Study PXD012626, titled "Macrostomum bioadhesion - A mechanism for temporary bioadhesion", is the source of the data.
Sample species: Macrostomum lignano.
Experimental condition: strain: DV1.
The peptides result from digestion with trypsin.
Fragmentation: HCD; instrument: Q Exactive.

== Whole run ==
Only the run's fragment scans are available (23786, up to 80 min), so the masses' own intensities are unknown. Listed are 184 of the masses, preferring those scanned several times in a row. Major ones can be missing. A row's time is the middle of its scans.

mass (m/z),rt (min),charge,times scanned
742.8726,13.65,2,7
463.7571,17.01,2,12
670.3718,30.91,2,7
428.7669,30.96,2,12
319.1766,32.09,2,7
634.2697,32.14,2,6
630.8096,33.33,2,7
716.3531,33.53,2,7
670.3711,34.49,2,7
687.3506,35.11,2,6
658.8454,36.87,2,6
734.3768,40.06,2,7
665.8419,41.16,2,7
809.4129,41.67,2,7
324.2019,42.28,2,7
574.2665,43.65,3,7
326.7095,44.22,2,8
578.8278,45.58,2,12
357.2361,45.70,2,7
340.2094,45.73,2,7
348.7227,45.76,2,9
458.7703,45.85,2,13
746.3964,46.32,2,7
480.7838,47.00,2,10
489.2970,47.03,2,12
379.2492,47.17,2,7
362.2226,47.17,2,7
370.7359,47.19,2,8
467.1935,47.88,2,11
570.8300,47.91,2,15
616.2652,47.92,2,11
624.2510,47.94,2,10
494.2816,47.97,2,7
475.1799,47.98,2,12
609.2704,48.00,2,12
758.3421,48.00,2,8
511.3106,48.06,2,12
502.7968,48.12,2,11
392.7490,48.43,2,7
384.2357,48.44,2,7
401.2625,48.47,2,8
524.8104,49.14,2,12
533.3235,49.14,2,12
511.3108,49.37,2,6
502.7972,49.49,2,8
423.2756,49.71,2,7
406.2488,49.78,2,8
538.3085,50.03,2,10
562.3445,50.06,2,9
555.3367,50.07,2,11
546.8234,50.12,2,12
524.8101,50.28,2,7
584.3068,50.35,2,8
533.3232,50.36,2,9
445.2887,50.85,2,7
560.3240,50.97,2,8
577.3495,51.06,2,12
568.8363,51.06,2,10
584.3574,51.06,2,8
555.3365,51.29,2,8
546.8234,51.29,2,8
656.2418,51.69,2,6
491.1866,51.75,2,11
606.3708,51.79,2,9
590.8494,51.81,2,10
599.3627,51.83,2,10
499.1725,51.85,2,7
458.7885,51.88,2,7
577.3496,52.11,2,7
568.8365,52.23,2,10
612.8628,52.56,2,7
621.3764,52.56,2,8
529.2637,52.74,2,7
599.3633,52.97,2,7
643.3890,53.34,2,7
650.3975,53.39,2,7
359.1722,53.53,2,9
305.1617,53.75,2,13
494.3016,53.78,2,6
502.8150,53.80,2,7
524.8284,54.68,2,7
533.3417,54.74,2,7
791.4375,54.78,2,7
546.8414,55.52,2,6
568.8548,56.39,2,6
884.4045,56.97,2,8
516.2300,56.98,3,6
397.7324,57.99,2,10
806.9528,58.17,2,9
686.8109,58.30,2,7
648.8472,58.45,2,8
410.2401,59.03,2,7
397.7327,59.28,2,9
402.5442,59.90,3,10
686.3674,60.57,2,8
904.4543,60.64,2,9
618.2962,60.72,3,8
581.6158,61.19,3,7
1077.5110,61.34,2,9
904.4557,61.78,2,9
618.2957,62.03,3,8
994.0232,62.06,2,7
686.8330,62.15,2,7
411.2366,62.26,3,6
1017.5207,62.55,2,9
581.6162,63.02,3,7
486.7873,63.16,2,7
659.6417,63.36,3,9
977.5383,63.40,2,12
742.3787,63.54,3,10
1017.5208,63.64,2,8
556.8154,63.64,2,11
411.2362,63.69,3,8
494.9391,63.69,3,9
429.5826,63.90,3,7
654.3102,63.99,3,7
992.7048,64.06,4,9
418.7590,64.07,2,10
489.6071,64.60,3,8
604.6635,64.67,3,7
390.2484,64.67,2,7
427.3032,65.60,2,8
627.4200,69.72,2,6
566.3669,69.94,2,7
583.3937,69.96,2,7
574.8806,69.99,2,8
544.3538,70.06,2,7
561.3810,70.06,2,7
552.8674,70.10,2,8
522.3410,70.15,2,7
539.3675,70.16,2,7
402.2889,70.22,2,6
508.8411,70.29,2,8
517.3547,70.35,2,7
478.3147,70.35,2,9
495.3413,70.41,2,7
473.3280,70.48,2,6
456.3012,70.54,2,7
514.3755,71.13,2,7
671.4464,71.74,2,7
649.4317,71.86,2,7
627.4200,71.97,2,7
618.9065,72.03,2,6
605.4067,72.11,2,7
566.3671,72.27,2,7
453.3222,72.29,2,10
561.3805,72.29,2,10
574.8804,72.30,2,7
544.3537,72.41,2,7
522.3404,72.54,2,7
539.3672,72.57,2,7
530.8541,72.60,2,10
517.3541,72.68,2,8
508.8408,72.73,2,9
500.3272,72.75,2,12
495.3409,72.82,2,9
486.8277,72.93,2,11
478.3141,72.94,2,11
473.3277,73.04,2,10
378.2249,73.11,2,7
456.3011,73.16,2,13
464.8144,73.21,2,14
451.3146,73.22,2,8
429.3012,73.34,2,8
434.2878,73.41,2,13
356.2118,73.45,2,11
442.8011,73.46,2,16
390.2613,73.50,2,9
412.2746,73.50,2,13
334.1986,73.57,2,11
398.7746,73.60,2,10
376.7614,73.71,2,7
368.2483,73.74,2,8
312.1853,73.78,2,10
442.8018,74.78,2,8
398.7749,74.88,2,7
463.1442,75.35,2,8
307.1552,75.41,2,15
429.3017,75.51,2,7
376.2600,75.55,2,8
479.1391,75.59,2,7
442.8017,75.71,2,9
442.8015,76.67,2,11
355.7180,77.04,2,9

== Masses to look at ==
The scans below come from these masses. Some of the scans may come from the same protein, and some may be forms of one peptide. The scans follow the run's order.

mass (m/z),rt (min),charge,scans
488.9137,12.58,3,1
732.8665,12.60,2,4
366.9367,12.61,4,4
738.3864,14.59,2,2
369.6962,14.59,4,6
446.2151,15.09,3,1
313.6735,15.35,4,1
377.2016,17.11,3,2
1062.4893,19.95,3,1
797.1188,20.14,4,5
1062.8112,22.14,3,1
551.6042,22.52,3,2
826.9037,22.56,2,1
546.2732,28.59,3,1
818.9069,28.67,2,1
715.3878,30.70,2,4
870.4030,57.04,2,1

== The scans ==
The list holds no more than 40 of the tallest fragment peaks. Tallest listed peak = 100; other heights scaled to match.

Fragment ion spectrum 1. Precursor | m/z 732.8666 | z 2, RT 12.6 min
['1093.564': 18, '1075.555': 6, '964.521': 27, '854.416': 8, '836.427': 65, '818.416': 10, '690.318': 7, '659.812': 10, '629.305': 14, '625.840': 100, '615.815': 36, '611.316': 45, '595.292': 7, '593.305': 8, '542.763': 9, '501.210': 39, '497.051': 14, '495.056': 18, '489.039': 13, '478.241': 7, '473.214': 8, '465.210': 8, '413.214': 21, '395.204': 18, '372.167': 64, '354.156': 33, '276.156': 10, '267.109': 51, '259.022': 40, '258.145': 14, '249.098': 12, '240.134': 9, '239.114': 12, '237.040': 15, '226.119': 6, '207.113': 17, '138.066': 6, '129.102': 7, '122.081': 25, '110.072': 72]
Fragment matches:
- 276.156: y2+ +EK
- 413.214: y3+ +H
- 611.316: y5+ +PT
- 836.427: y7+ +PQ
- 964.521: y8+ +K
- 1093.564: y9+ +E
- 615.815: y10++ +H
- 372.167: b3+ +SFH
- 501.210: b4+ +E
- 629.305: b5+ +K
- 854.416: b7+ +PQ
- 595.292: b10++ +PTH
- 659.812: b11++ +E
- 129.102: y1-H2O+
- 258.145: y2-H2O+
- 395.204: y3-H2O+
- 593.305: y5-H2O+
- 818.416: y7-H2O+
- 1075.555: y9-H2O+
- 354.156: b3-H2O+
- 207.113: a2+
- 473.214: a4+
- 226.119: PQ internal
- 239.114: TH internal
- 249.098: HE-H2O internal
- 267.109: HE internal
- 465.210: PTHE internal
- 690.318: PQPTHE internal
- 110.072: H immonium
Peptide: SFHEKPQPTHEK, probability 99%

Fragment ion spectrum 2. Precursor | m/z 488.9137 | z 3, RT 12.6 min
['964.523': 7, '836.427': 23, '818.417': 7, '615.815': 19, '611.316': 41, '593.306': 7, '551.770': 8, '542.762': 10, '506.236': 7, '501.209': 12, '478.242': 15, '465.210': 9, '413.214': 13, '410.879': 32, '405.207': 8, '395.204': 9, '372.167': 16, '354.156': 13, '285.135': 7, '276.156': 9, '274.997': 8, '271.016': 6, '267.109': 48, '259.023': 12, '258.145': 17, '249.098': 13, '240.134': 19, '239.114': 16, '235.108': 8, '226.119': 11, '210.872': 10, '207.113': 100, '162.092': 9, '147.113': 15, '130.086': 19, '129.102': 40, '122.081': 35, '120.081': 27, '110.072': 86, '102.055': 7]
The same neutral mass as scan 1, in a different charge state and at about the same time. The peaks in common include that scan's b3+, b4+, y2+, y3+, y5+, y7+, y8+ and y10++.
Fragment matches:
- 147.113: y1+ +K
- 276.156: y2+ +E
- 413.214: y3+ +H
- 207.113: y3++
- 611.316: y5+ +PT
- 836.427: y7+ +PQ
- 964.523: y8+ +K
- 615.815: y10++ +HE
- 410.879: y10+++
- 235.108: b2+ +SF
- 372.167: b3+ +H
- 501.209: b4+ +E
- 129.102: y1-H2O+
- 130.086: y1-NH3+
- 258.145: y2-H2O+
- 395.204: y3-H2O+
- 593.306: y5-H2O+
- 818.417: y7-H2O+
- 354.156: b3-H2O+
- 226.119: PQ internal
- 239.114: TH internal
- 249.098: HE-H2O internal
- 267.109: HE internal
- 285.135: FH internal
- 465.210: PTHE internal
- 102.055: E immonium
- 110.072: H immonium
- 120.081: F immonium
Peptide: SFHEKPQPTHEK, probability 99%

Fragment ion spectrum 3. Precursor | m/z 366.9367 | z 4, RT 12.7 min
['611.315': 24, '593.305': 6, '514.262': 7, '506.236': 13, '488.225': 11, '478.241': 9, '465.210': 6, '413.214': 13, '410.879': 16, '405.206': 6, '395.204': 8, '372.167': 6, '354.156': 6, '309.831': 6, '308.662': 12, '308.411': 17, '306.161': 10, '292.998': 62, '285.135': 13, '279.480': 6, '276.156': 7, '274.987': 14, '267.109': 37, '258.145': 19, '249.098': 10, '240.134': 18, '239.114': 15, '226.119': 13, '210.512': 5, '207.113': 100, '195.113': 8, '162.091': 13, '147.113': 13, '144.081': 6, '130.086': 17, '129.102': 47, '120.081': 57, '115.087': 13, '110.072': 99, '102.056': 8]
The same neutral mass as scan 1, at another charge and at about the same time. The peaks in common include that scan's b3+, y2+, y3+ and y5+.
Fragment matches:
- 147.113: y1+ +K
- 276.156: y2+ +E
- 413.214: y3+ +H
- 207.113: y3++
- 514.262: y4+ +T
- 611.315: y5+ +P
- 306.161: y5++
- 279.480: y7+++ +PQ
- 410.879: y10+++ +HEK
- 308.411: y10++++
- 372.167: b3+ +SFH
- 129.102: y1-H2O+
- 130.086: y1-NH3+
- 258.145: y2-H2O+
- 395.204: y3-H2O+
- 593.305: y5-H2O+
- 354.156: b3-H2O+
- 226.119: PQ internal
- 239.114: TH internal
- 249.098: HE-H2O internal
- 267.109: HE internal
- 285.135: FH internal
- 465.210: PTHE internal
- 102.056: E immonium
- 110.072: H immonium
- 120.081: F immonium
- 308.662: y10++++ iso1
Peptide: SFHEKPQPTHEK, probability 99%

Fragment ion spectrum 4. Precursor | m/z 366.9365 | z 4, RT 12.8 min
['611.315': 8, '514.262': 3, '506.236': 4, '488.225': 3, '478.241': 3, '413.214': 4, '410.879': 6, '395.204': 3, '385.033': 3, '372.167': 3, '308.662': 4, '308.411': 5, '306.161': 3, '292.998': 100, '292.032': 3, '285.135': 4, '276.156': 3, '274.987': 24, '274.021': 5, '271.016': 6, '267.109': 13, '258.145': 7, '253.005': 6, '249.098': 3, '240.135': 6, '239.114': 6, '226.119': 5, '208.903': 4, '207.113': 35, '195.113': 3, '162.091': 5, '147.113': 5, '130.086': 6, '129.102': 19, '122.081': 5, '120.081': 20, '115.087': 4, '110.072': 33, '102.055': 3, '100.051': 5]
Same precursor as scan 3 and at about the same time. Shared peaks include scan 3's y2+, y3+, y3++, y4+, y5+, y5++, y10+++ and y10++++.
Fragment matches:
- 147.113: y1+ +K
- 276.156: y2+ +E
- 413.214: y3+ +H
- 207.113: y3++
- 514.262: y4+ +T
- 611.315: y5+ +P
- 306.161: y5++
- 410.879: y10+++
- 308.411: y10++++
- 372.167: b3+ +SFH
- 129.102: y1-H2O+
- 130.086: y1-NH3+
- 258.145: y2-H2O+
- 395.204: y3-H2O+
- 102.055: E immonium
- 110.072: H immonium
- 120.081: F immonium
- 308.662: y10++++ iso1
Peptide: SFHEKPQPTHEK, probability 99%

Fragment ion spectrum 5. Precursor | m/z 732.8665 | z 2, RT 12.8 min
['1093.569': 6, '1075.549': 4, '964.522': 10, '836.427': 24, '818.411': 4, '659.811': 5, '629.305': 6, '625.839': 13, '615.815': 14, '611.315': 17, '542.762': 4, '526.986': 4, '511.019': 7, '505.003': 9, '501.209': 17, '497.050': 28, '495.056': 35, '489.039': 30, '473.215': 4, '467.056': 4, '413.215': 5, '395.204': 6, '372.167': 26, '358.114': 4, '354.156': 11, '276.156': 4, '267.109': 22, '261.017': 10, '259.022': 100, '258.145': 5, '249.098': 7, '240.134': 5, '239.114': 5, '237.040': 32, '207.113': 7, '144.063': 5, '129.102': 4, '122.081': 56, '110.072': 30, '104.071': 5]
Same precursor as scan 1 and at about the same time. Shared peaks include scan 1's b11++, y2+, y3+, y5+, y7+, y8+, y9+ and y10++.
Fragment matches:
- 276.156: y2+ +EK
- 413.215: y3+ +H
- 611.315: y5+ +PT
- 836.427: y7+ +PQ
- 964.522: y8+ +K
- 1093.569: y9+ +E
- 615.815: y10++ +H
- 372.167: b3+ +SFH
- 501.209: b4+ +E
- 629.305: b5+ +K
- 659.811: b11++
- 129.102: y1-H2O+
- 258.145: y2-H2O+
- 395.204: y3-H2O+
- 818.411: y7-H2O+
- 1075.549: y9-H2O+
- 354.156: b3-H2O+
- 207.113: a2+
- 473.215: a4+
- 110.072: H immonium
Peptide: SFHEKPQPTHEK, probability 99%

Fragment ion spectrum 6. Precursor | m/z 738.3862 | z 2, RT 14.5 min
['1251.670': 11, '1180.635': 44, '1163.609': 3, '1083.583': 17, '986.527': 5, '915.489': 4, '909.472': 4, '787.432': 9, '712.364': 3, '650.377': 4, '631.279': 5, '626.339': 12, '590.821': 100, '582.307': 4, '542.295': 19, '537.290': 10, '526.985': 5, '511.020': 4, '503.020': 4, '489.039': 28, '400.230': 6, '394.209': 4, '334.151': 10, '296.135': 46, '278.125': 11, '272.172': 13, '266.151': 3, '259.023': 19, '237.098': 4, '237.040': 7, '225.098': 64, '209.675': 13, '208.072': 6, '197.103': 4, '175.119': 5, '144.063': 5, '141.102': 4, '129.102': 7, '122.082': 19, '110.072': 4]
Fragment matches:
- 175.119: y1+ +R
- 272.172: y2+ +P
- 400.230: y3+ +Q
- 537.290: y4+ +H
- 650.377: y5+ +I
- 787.432: y6+ +H
- 915.489: y7+ +Q
- 986.527: y8+ +A
- 1083.583: y9+ +P
- 542.295: y9++
- 1180.635: y10+ +P
- 590.821: y10++
- 1251.670: y11+ +A
- 626.339: y11++
- 225.098: b2+ +SH
- 296.135: b3+ +A
- 1163.609: y10-NH3+
- 582.307: y10-NH3++
- 278.125: b3-H2O+
- 197.103: a2+
- 266.151: APP internal
- 394.209: PPAQ internal
- 110.072: H immonium
Peptide: SHAPPAQHIHQPR, probability 99%

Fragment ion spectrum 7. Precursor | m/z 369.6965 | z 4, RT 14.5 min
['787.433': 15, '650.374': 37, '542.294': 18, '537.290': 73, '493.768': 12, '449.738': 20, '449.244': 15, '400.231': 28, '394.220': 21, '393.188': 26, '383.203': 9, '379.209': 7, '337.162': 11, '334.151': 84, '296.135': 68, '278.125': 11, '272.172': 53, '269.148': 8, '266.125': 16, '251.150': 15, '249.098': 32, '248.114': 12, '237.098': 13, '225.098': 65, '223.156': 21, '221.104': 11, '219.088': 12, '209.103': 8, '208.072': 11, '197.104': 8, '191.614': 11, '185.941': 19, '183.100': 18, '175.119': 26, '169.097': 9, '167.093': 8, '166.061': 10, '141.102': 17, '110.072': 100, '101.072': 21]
The same neutral mass as scan 6, at another charge and at about the same time. The peaks in common include scan 6's b3+, y1+, y2+, y3+, y4+, y5+, y6+ and y9++.
Fragment matches:
- 175.119: y1+ +R
- 272.172: y2+ +P
- 400.231: y3+ +Q
- 537.290: y4+ +H
- 269.148: y4++
- 650.374: y5+ +I
- 787.433: y6+ +H
- 394.220: y6++
- 493.768: y8++ +AQ
- 542.294: y9++ +P
- 225.098: b2+ +SH
- 296.135: b3+ +A
- 393.188: b4+ +P
- 383.203: y3-NH3+
- 449.738: y7-NH3++
- 278.125: b3-H2O+
- 197.104: a2+
- 141.102: AP-CO internal
- 169.097: AP internal
- 209.103: HA internal
- 223.156: HI-CO internal
- 251.150: HI internal
- 266.125: QH internal
- 337.162: AQH internal
- 379.209: QHI internal
- 101.072: Q immonium
- 110.072: H immonium
Peptide: SHAPPAQHIHQPR, probability 99%

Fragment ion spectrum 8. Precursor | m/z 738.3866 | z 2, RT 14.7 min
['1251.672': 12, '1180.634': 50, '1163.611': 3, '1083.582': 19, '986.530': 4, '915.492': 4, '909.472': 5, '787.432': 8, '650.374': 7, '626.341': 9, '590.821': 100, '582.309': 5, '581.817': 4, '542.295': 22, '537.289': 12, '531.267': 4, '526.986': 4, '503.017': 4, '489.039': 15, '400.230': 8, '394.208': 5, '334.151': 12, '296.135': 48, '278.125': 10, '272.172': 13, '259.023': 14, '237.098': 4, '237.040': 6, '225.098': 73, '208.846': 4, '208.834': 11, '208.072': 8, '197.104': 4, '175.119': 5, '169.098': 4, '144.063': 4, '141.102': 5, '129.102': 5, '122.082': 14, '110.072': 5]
Same precursor as scan 6 and at about the same time. Recurring here: scan 6's y7+, y8+, y9+, y9++, y10+, y10++, y11+ and y11++.
Fragment matches:
- 175.119: y1+ +R
- 272.172: y2+ +P
- 400.230: y3+ +Q
- 537.289: y4+ +H
- 650.374: y5+ +I
- 787.432: y6+ +H
- 915.492: y7+ +Q
- 986.530: y8+ +A
- 1083.582: y9+ +P
- 542.295: y9++
- 1180.634: y10+ +P
- 590.821: y10++
- 1251.672: y11+ +A
- 626.341: y11++
- 225.098: b2+ +SH
- 296.135: b3+ +A
- 1163.611: y10-NH3+
- 582.309: y10-NH3++
- 278.125: b3-H2O+
- 197.104: a2+
- 141.102: AP-CO internal
- 169.098: AP internal
- 394.208: PPAQ internal
- 531.267: PPAQH internal
- 110.072: H immonium
Peptide: SHAPPAQHIHQPR, probability 99%

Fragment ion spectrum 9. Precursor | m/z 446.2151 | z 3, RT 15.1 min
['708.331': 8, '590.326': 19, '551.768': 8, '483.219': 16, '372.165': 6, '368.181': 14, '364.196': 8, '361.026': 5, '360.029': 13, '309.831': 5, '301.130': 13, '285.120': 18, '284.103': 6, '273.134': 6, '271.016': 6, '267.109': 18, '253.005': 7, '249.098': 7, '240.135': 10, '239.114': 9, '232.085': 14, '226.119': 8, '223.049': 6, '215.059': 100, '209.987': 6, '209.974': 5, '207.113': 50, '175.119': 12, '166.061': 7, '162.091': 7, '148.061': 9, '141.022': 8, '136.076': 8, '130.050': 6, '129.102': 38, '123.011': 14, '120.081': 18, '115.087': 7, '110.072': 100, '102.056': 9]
Against scan 4, the neutral mass is about 128.09 Da lighter. The peaks in common include scan 4's b3+. Moved by the same mass, divided by the ion's charge: that scan's y2+ to 148.061 (y1+ here), y3+ to 285.120 (y2+ here), y5+ to 483.219 (y4+ here), y10+++ to 368.181 (y9+++ here).
Fragment matches:
- 148.061: y1+ +E
- 285.120: y2+ +H
- 483.219: y4+ +PT
- 708.331: y6+ +PQ
- 551.768: y9++ +HEK
- 368.181: y9+++
- 372.165: b3+ +SFH
- 130.050: y1-H2O+
- 267.109: y2-H2O+
- 207.113: a2+
- 226.119: PQ internal
- 239.114: TH internal
- 102.056: E immonium
- 110.072: H immonium
- 120.081: F immonium
Peptide: SFHEKPQPTHE, probability 99%

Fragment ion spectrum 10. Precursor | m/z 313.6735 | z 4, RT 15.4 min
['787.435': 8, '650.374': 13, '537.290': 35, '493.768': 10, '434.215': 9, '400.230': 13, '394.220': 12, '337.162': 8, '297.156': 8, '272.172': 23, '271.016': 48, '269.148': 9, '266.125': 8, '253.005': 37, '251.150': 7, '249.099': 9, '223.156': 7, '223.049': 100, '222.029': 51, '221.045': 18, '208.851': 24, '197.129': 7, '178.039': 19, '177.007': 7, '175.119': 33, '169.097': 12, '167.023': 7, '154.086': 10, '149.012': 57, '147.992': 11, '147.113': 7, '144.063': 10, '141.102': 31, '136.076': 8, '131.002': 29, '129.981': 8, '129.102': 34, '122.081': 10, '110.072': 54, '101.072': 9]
Relative to scan 7, the neutral mass is about 224.09 Da lighter. Recurring here: scan 7's y2+, y3+, y4+, y4++, y5+, y6+, y6++ and y8++. Shifted by that mass: that scan's b4+ to 169.097 (b2+ here).
Fragment matches:
- 175.119: y1+ +R
- 272.172: y2+ +P
- 400.230: y3+ +Q
- 537.290: y4+ +H
- 269.148: y4++
- 650.374: y5+ +I
- 787.435: y6+ +H
- 394.220: y6++
- 493.768: y8++ +AQ
- 169.097: b2+ +AP
- 141.102: a2+
- 297.156: PAQ internal
- 337.162: AQH internal
- 434.215: PAQH internal
- 101.072: Q immonium
- 110.072: H immonium
Peptide: APPAQHIHQPR, probability 99%

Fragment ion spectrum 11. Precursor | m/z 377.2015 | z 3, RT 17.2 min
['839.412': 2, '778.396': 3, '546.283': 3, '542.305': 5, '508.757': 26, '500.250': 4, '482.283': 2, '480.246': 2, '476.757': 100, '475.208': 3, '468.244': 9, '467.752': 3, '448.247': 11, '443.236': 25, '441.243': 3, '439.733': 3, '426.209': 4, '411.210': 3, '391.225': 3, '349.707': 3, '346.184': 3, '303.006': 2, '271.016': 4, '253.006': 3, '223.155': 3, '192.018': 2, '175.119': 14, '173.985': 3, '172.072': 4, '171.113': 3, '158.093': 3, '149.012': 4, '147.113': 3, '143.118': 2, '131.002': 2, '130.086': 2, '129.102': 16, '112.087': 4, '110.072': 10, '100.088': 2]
Fragment matches:
- 175.119: y1+ +R
- 346.184: y3+ +GN
- 443.236: y4+ +P
- 542.305: y5+ +V
- 349.707: y6++ +R
- 480.246: y8++ +NM(ox)
- 508.757: y9++ +G
- 171.113: b2+ +IG
- 158.093: y1-NH3+
- 426.209: y4-NH3+
- 448.247: y8-CH4SO++
- 476.757: y9-CH4SO++
- 143.118: a2+
- 475.208: GNM(ox)R internal
- 112.087: R-NH3 immonium
Peptide: IGNM(ox)RVPGNR, probability 99%

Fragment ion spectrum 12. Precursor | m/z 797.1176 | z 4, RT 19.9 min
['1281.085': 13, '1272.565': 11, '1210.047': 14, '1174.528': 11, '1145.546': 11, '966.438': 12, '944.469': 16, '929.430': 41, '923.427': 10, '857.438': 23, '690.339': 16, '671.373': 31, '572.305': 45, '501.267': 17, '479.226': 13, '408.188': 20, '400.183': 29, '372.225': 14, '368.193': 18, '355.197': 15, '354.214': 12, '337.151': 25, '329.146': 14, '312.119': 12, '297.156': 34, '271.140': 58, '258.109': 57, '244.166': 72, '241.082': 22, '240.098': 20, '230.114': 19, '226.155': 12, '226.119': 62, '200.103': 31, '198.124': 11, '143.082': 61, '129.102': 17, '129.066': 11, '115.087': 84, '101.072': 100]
Fragment matches:
- 244.166: y2+ +PK
- 372.225: y3+ +Q
- 501.267: y4+ +E
- 572.305: y5+ +A
- 671.373: y6+ +V
- 857.438: y8+ +GE
- 944.469: y9+ +S
- 1145.546: y11+ +SN
- 923.427: y17++
- 1174.528: y22++
- 1210.047: y23++ +A
- 1281.085: y25++ +AA
- 929.430: y27+++ +PQ
- 143.082: b2+ +AA
- 271.140: b3+ +Q
- 400.183: b4+ +E
- 129.102: y1-H2O+
- 226.155: y2-H2O+
- 354.214: y3-H2O+
- 355.197: y3-NH3+
- 1272.565: y25-NH3++
- 479.226: b5-H2O+
- 115.087: a2+
- 198.124: PQ-CO internal
- 200.103: AQ internal
- 226.119: PQ internal
- 230.114: AAS internal
- 240.098: QE-H2O internal
- 258.109: QE internal
- 297.156: PQA internal
- 329.146: AQE internal
- 368.193: PQAA internal
- 101.072: Q immonium
Peptide: AAQEPQAAASGDDKKEQEGESNSGEVAEQPK, probability 99%

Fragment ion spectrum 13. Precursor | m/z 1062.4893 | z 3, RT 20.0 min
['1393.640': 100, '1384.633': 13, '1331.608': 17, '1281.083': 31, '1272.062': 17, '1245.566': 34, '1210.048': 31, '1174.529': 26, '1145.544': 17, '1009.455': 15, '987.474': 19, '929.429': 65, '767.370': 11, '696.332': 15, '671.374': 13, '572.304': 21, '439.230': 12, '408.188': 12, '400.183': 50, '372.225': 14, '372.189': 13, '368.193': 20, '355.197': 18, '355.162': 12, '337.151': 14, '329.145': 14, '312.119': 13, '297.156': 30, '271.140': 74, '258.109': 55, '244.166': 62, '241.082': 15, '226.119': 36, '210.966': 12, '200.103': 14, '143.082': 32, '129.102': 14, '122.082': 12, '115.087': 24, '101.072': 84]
The same neutral mass as scan 12, at another charge and at about the same time. Shared peaks include scan 12's y2+, y3+, y5+, y6+, y11+, y22++, y23++ and y25++.
Fragment matches:
- 244.166: y2+ +PK
- 372.225: y3+ +Q
- 572.304: y5+ +AE
- 671.374: y6+ +V
- 1145.544: y11+
- 1331.608: y13+ +GE
- 987.474: y18++
- 1174.529: y22++
- 1210.048: y23++ +A
- 1245.566: y24++ +A
- 1281.083: y25++ +A
- 1393.640: y27++ +PQ
- 143.082: b2+ +AA
- 271.140: b3+ +Q
- 400.183: b4+ +E
- 696.332: b7+ +PQA
- 767.370: b8+ +A
- 129.102: y1-H2O+
- 355.197: y3-NH3+
- 1384.633: y27-H2O++
- 115.087: a2+
- 372.189: a4+
- 200.103: AQ internal
- 226.119: PQ internal
- 258.109: QE internal
- 297.156: PQA internal
- 329.145: AQE internal
- 337.151: QEP-H2O internal
- 355.162: QEP internal
- 368.193: PQAA internal
- 439.230: PQAAA internal
- 101.072: Q immonium
Peptide: AAQEPQAAASGDDKKEQEGESNSGEVAEQPK, probability 90%

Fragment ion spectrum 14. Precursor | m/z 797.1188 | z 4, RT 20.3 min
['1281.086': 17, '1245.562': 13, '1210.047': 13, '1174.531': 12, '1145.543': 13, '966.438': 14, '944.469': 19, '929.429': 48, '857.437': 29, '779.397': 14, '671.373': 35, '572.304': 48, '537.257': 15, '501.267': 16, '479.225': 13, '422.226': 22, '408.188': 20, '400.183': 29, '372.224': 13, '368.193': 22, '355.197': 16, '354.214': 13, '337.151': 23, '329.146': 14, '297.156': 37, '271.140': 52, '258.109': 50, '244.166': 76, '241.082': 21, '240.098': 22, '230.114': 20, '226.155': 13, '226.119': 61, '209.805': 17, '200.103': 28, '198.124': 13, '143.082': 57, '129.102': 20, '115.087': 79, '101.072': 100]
Same neutral mass as scan 13, at another charge and at about the same time. Recurring here: that scan's y3+, y5+, y6+, y11+, y22++, y23++, y24++ and y25++.
Fragment matches:
- 244.166: y2+ +PK
- 372.224: y3+ +Q
- 501.267: y4+ +E
- 572.304: y5+ +A
- 671.373: y6+ +V
- 857.437: y8+ +GE
- 944.469: y9+ +S
- 1145.543: y11+ +SN
- 1174.531: y22++
- 1210.047: y23++ +A
- 1245.562: y24++ +A
- 1281.086: y25++ +A
- 929.429: y27+++ +PQ
- 143.082: b2+ +AA
- 271.140: b3+ +Q
- 400.183: b4+ +E
- 129.102: y1-H2O+
- 226.155: y2-H2O+
- 354.214: y3-H2O+
- 355.197: y3-NH3+
- 479.225: b5-H2O+
- 115.087: a2+
- 198.124: PQ-CO internal
- 200.103: AQ internal
- 226.119: PQ internal
- 230.114: AAS internal
- 240.098: QE-H2O internal
- 258.109: QE internal
- 297.156: PQA internal
- 329.146: AQE internal
- 368.193: PQAA internal
- 101.072: Q immonium
Peptide: AAQEPQAAASGDDKKEQEGESNSGEVAEQPK, probability 99%

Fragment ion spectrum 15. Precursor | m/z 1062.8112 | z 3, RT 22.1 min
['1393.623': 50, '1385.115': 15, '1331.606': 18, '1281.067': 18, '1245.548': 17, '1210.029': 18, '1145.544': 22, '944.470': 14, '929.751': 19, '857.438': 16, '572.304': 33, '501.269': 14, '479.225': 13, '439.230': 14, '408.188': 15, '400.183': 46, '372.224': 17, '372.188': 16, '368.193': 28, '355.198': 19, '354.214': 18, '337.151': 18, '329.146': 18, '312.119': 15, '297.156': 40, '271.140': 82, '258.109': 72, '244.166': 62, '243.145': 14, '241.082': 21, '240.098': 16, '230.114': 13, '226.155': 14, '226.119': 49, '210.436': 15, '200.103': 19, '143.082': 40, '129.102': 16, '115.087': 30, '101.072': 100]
Fragment matches:
- 244.166: y2+ +PK
- 372.224: y3+ +Q
- 501.269: y4+ +E
- 572.304: y5+ +A
- 857.438: y8+ +GEV
- 944.470: y9+ +S
- 1145.544: y11+ +SN
- 1331.606: y13+ +GE
- 1210.029: y23++
- 1245.548: y24++ +A
- 1281.067: y25++ +A
- 1393.623: y27++ +PQ
- 143.082: b2+ +AA
- 271.140: b3+ +Q
- 400.183: b4+ +E
- 129.102: y1-H2O+
- 226.155: y2-H2O+
- 354.214: y3-H2O+
- 355.198: y3-NH3+
- 1385.115: y27-NH3++
- 479.225: b5-H2O+
- 115.087: a2+
- 243.145: a3+
- 372.188: a4+
- 200.103: AQ internal
- 226.119: PQ internal
- 230.114: ATG internal
- 240.098: QE-H2O internal
- 258.109: QE internal
- 297.156: PQA internal
- 329.146: AQE internal
- 368.193: PQAA internal
- 439.230: PQAAA internal
- 101.072: Q immonium
Peptide: AAQEPQAAATGDDKNEQEGESNSGEVAEQPK selected as M+1, probability 90%

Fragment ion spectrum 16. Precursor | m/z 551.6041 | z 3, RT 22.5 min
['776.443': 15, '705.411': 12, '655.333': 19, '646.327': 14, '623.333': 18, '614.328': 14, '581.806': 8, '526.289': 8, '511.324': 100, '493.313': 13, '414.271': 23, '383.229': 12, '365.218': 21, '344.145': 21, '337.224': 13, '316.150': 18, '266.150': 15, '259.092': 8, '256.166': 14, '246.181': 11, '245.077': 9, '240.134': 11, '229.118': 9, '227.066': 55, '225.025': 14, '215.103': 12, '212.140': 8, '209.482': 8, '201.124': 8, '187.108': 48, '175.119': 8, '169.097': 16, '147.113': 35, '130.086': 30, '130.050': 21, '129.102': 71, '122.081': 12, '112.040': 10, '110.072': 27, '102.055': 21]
Fragment matches:
- 147.113: y1+ +K
- 246.181: y2+ +V
- 414.271: y4+ +PA
- 511.324: y5+ +P
- 256.166: y5++
- 705.411: y7+ +GH
- 776.443: y8+ +A
- 526.289: y10++ +M(ox)K
- 655.333: y12++ +EE
- 130.050: b1+ +(ac)-S
- 245.077: b2+ +D
- 344.145: b3+ +V
- 129.102: y1-H2O+
- 130.086: y1-NH3+
- 581.806: y11-H2O++
- 623.333: y12-CH4SO++
- 646.327: y12-H2O++
- 227.066: b2-H2O+
- 102.055: a1+
- 316.150: a3+
- 169.097: PA internal
- 187.108: DV-CO internal
- 201.124: VE-CO internal
- 215.103: DV internal
- 229.118: VE internal
- 259.092: EE internal
- 266.150: PPA internal
- 365.218: PPAV internal
- 110.072: H immonium
Peptide: (ac)-SDVEEM(ox)KAGHPPAVK, probability 99%

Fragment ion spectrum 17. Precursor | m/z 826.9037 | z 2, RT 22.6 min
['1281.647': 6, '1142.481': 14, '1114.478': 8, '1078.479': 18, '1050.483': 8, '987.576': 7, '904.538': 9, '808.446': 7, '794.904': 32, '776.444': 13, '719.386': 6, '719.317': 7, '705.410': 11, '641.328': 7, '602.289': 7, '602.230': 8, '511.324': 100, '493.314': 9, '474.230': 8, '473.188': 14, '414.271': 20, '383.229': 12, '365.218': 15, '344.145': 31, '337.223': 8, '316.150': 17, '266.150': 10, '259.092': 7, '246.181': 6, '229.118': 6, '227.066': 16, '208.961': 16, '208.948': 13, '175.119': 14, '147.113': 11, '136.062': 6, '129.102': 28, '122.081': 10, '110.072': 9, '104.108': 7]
The same neutral mass as scan 16, at another charge and at about the same time. Recurring here: scan 16's b3+, y1+, y2+, y4+, y5+, y7+ and y8+.
Fragment matches:
- 147.113: y1+ +K
- 246.181: y2+ +V
- 414.271: y4+ +PA
- 511.324: y5+ +P
- 705.410: y7+ +GH
- 776.444: y8+ +A
- 904.538: y9+ +K
- 344.145: b3+ +(ac)-SDV
- 473.188: b4+ +E
- 602.230: b5+ +E
- 1142.481: b10+
- 129.102: y1-H2O+
- 987.576: y10-CH4SO+
- 227.066: b2-H2O+
- 1078.479: b10-CH4SO+
- 316.150: a3+
- 1114.478: a10+
- 794.904: p-CH4SO++
- 229.118: VE internal
- 259.092: EE internal
- 266.150: PPA internal
- 365.218: PPAV internal
- 110.072: H immonium
Peptide: (ac)-SDVEEM(ox)KAGHPPAVK, probability 99%

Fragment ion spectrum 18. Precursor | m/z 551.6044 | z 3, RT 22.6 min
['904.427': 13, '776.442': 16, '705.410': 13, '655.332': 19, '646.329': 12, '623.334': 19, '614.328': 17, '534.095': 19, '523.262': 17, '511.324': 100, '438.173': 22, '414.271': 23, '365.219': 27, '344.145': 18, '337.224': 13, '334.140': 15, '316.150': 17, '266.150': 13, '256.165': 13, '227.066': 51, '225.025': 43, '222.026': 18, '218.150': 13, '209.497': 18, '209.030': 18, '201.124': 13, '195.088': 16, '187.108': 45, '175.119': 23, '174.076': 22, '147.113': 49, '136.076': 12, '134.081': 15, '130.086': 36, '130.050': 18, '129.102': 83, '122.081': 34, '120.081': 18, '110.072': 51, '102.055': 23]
Same precursor as scan 16 and at about the same time. Recurring here: scan 16's b3+, y1+, y4+, y5+, y5++, y7+, y8+ and y12++.
Fragment matches:
- 147.113: y1+ +K
- 414.271: y4+ +PAV
- 511.324: y5+ +P
- 256.165: y5++
- 705.410: y7+ +GH
- 776.442: y8+ +A
- 655.332: y12++
- 130.050: b1+ +(ac)-S
- 344.145: b3+ +DV
- 129.102: y1-H2O+
- 130.086: y1-NH3+
- 623.334: y12-CH4SO++
- 646.329: y12-H2O++
- 227.066: b2-H2O+
- 102.055: a1+
- 316.150: a3+
- 195.088: GH internal
- 266.150: PPA internal
- 365.219: PPAV internal
- 110.072: H immonium
Peptide: (ac)-SDVEEM(ox)KAGHPPAVK, probability 99%

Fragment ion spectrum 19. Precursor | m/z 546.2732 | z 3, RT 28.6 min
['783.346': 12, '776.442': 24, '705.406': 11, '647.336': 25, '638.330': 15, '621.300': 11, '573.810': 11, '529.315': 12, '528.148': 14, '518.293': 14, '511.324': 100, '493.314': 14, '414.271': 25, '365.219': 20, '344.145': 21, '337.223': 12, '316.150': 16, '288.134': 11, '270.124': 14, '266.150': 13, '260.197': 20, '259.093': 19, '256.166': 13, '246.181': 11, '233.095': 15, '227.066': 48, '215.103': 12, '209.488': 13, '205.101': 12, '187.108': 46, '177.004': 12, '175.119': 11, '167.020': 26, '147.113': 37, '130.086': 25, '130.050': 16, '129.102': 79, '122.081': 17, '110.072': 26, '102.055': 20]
Relative to scan 16, this peptide measures about 15.99 Da lighter. Shared peaks include scan 16's b3+, y1+, y2+, y4+, y5+, y5++, y7+ and y8+. Moved by the same mass, divided by the ion's charge: that scan's y10++ to 518.293, y12++ to 647.336.
Fragment matches:
- 147.113: y1+ +K
- 246.181: y2+ +V
- 414.271: y4+ +PA
- 511.324: y5+ +P
- 256.166: y5++
- 705.406: y7+ +GH
- 776.442: y8+ +A
- 518.293: y10++ +MK
- 647.336: y12++ +EE
- 130.050: b1+ +(ac)-S
- 344.145: b3+ +DV
- 129.102: y1-H2O+
- 130.086: y1-NH3+
- 573.810: y11-H2O++
- 638.330: y12-H2O++
- 227.066: b2-H2O+
- 102.055: a1+
- 316.150: a3+
- 187.108: DV-CO internal
- 215.103: DV internal
- 259.093: EE internal
- 266.150: PPA internal
- 365.219: PPAV internal
- 110.072: H immonium
Peptide: (ac)-SDVEEMKAGHPPAVK, probability 99%

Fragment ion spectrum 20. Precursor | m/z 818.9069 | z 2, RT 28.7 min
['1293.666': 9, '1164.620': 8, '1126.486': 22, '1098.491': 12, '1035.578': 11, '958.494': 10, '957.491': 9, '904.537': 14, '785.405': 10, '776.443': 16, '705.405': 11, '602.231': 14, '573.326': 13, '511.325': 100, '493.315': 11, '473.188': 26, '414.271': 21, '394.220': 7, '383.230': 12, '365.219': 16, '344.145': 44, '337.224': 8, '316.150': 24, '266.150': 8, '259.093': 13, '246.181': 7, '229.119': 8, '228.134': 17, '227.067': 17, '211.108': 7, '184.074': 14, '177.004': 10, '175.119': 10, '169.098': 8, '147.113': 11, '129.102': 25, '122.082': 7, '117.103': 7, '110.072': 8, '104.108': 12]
The same neutral mass as scan 19, at another charge and at about the same time. The peaks in common include scan 19's b3+, y1+, y2+, y4+, y5+, y7+ and y8+.
Fragment matches:
- 147.113: y1+ +K
- 246.181: y2+ +V
- 414.271: y4+ +PA
- 511.325: y5+ +P
- 705.405: y7+ +GH
- 776.443: y8+ +A
- 904.537: y9+ +K
- 1035.578: y10+ +M
- 1164.620: y11+ +E
- 1293.666: y12+ +E
- 344.145: b3+ +(ac)-SDV
- 473.188: b4+ +E
- 602.231: b5+ +E
- 1126.486: b10+
- 129.102: y1-H2O+
- 227.067: b2-H2O+
- 316.150: a3+
- 1098.491: a10+
- 169.098: PA internal
- 211.108: VE-H2O internal
- 229.119: VE internal
- 259.093: EE internal
- 266.150: PPA internal
- 365.219: PPAV internal
- 394.220: KAGH internal
- 110.072: H immonium
Peptide: (ac)-SDVEEMKAGHPPAVK, probability 99%

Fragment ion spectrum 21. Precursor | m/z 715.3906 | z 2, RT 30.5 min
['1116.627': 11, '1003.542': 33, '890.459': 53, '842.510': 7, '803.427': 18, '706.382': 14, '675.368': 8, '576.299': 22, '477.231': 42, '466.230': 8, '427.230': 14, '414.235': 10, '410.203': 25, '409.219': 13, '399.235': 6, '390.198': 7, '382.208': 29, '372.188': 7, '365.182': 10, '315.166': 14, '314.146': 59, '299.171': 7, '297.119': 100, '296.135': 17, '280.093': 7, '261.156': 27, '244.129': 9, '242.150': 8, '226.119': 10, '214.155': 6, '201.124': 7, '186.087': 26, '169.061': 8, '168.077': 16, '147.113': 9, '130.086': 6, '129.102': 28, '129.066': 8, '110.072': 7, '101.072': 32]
Fragment matches:
- 147.113: y1+ +K
- 261.156: y2+ +N
- 390.198: y3+ +E
- 477.231: y4+ +S
- 576.299: y5+ +V
- 675.368: y6+ +V
- 803.427: y8+ +GA
- 890.459: y9+ +S
- 1003.542: y10+ +I
- 1116.627: y11+ +I
- 186.087: b2+ +QG
- 314.146: b3+ +Q
- 427.230: b4+ +I
- 129.102: y1-H2O+
- 130.086: y1-NH3+
- 244.129: y2-NH3+
- 372.188: y3-H2O+
- 168.077: b2-H2O+
- 169.061: b2-NH3+
- 296.135: b3-H2O+
- 297.119: b3-NH3+
- 409.219: b4-H2O+
- 410.203: b4-NH3+
- 101.072: a1+
- 399.235: a4+
- 706.382: p-H2O++
- 129.066: GA internal
- 201.124: IS internal
- 214.155: QI-CO internal
- 242.150: QI internal
- 299.171: GQI internal
- 315.166: SGAV internal
Peptide: QGQIISGAVVSENK, probability 99%

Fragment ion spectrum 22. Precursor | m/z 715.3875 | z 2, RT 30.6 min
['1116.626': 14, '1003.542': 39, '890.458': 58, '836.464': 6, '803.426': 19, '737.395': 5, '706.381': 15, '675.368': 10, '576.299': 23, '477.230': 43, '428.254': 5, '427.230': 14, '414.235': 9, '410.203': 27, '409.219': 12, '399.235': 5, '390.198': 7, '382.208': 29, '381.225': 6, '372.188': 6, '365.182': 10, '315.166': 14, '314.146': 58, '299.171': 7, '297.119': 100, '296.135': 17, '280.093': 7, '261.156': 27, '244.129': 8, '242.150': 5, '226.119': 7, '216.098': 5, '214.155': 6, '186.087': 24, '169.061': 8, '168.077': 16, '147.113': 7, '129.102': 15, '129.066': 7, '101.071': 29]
Same precursor as scan 21 and at about the same time. Recurring here: that scan's y3+, y4+, y5+, y6+, y8+, y9+, y10+ and y11+.
Fragment matches:
- 147.113: y1+ +K
- 261.156: y2+ +N
- 390.198: y3+ +E
- 477.230: y4+ +S
- 576.299: y5+ +V
- 675.368: y6+ +V
- 803.426: y8+ +GA
- 890.458: y9+ +S
- 1003.542: y10+ +I
- 1116.626: y11+ +I
- 186.087: b2+ +QG
- 314.146: b3+ +Q
- 427.230: b4+ +I
- 129.102: y1-H2O+
- 244.129: y2-NH3+
- 372.188: y3-H2O+
- 168.077: b2-H2O+
- 169.061: b2-NH3+
- 296.135: b3-H2O+
- 297.119: b3-NH3+
- 409.219: b4-H2O+
- 410.203: b4-NH3+
- 737.395: b8-H2O+
- 836.464: b9-H2O+
- 101.071: a1+
- 399.235: a4+
- 706.381: p-H2O++
- 129.066: GA internal
- 214.155: QI-CO internal
- 216.098: SGA internal
- 242.150: QI internal
- 299.171: GQI internal
- 315.166: SGAV internal
Peptide: QGQIISGAVVSENK, probability 99%

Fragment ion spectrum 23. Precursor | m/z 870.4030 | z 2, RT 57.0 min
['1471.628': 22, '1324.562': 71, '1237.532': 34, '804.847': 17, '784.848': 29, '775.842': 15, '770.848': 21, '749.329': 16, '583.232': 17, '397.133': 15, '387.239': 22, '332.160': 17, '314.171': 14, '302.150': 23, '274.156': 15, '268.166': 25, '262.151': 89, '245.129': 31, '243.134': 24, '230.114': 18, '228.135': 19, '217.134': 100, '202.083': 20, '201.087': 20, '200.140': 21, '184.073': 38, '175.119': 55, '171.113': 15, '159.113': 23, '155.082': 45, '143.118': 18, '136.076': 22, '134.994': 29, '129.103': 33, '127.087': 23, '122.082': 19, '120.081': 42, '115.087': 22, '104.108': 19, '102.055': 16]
Fragment matches: none made
Peptide: unknown

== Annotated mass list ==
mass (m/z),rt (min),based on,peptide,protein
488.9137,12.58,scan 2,SFHEKPQPTHEK,Death-associated protein 1 (A0A1I8HH18)
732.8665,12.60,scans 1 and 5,SFHEKPQPTHEK,Death-associated protein 1 (A0A1I8HH18)
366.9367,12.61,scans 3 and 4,SFHEKPQPTHEK,Death-associated protein 1 (A0A1I8HH18)
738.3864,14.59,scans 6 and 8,SHAPPAQHIHQPR,Death-associated protein 1 (A0A1I8HH18)
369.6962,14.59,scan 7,SHAPPAQHIHQPR,Death-associated protein 1 (A0A1I8HH18)
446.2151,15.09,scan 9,SFHEKPQPTHE,Death-associated protein 1 (A0A1I8HH18)
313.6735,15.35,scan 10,APPAQHIHQPR,Death-associated protein 1 (A0A1I8HH18)
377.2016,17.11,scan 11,IGNM(ox)RVPGNR,Death-associated protein 1 (A0A1I8HH18)
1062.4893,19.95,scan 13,AAQEPQAAASGDDKKEQEGESNSGEVAEQPK,Death-associated protein 1 (A0A1I8HH18)
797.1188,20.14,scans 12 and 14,AAQEPQAAASGDDKKEQEGESNSGEVAEQPK,Death-associated protein 1 (A0A1I8HH18)
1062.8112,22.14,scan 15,AAQEPQAAATGDDKNEQEGESNSGEVAEQPK selected as M+1,-
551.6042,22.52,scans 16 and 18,(ac)-SDVEEM(ox)KAGHPPAVK,Death-associated protein 1 (A0A1I8HH18)
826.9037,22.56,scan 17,(ac)-SDVEEM(ox)KAGHPPAVK,Death-associated protein 1 (A0A1I8HH18)
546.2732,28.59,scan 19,(ac)-SDVEEMKAGHPPAVK,Death-associated protein 1 (A0A1I8HH18)
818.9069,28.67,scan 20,(ac)-SDVEEMKAGHPPAVK,Death-associated protein 1 (A0A1I8HH18)
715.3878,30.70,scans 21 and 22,QGQIISGAVVSENK,Death-associated protein 1 (A0A1I8HH18)
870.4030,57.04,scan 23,unknown,-

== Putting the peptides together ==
- Scans 1, 2, 3, 4, 5, 6, 7, 8, 9, 10, 11, 12, 13, 14, 16, 17, 18, 19, 20, 21 and 22: 8 peptides of Death-associated protein 1 (A0A1I8HH18). These scans cover residues 2-26, 36-80 and 89-113 of its 114 residues.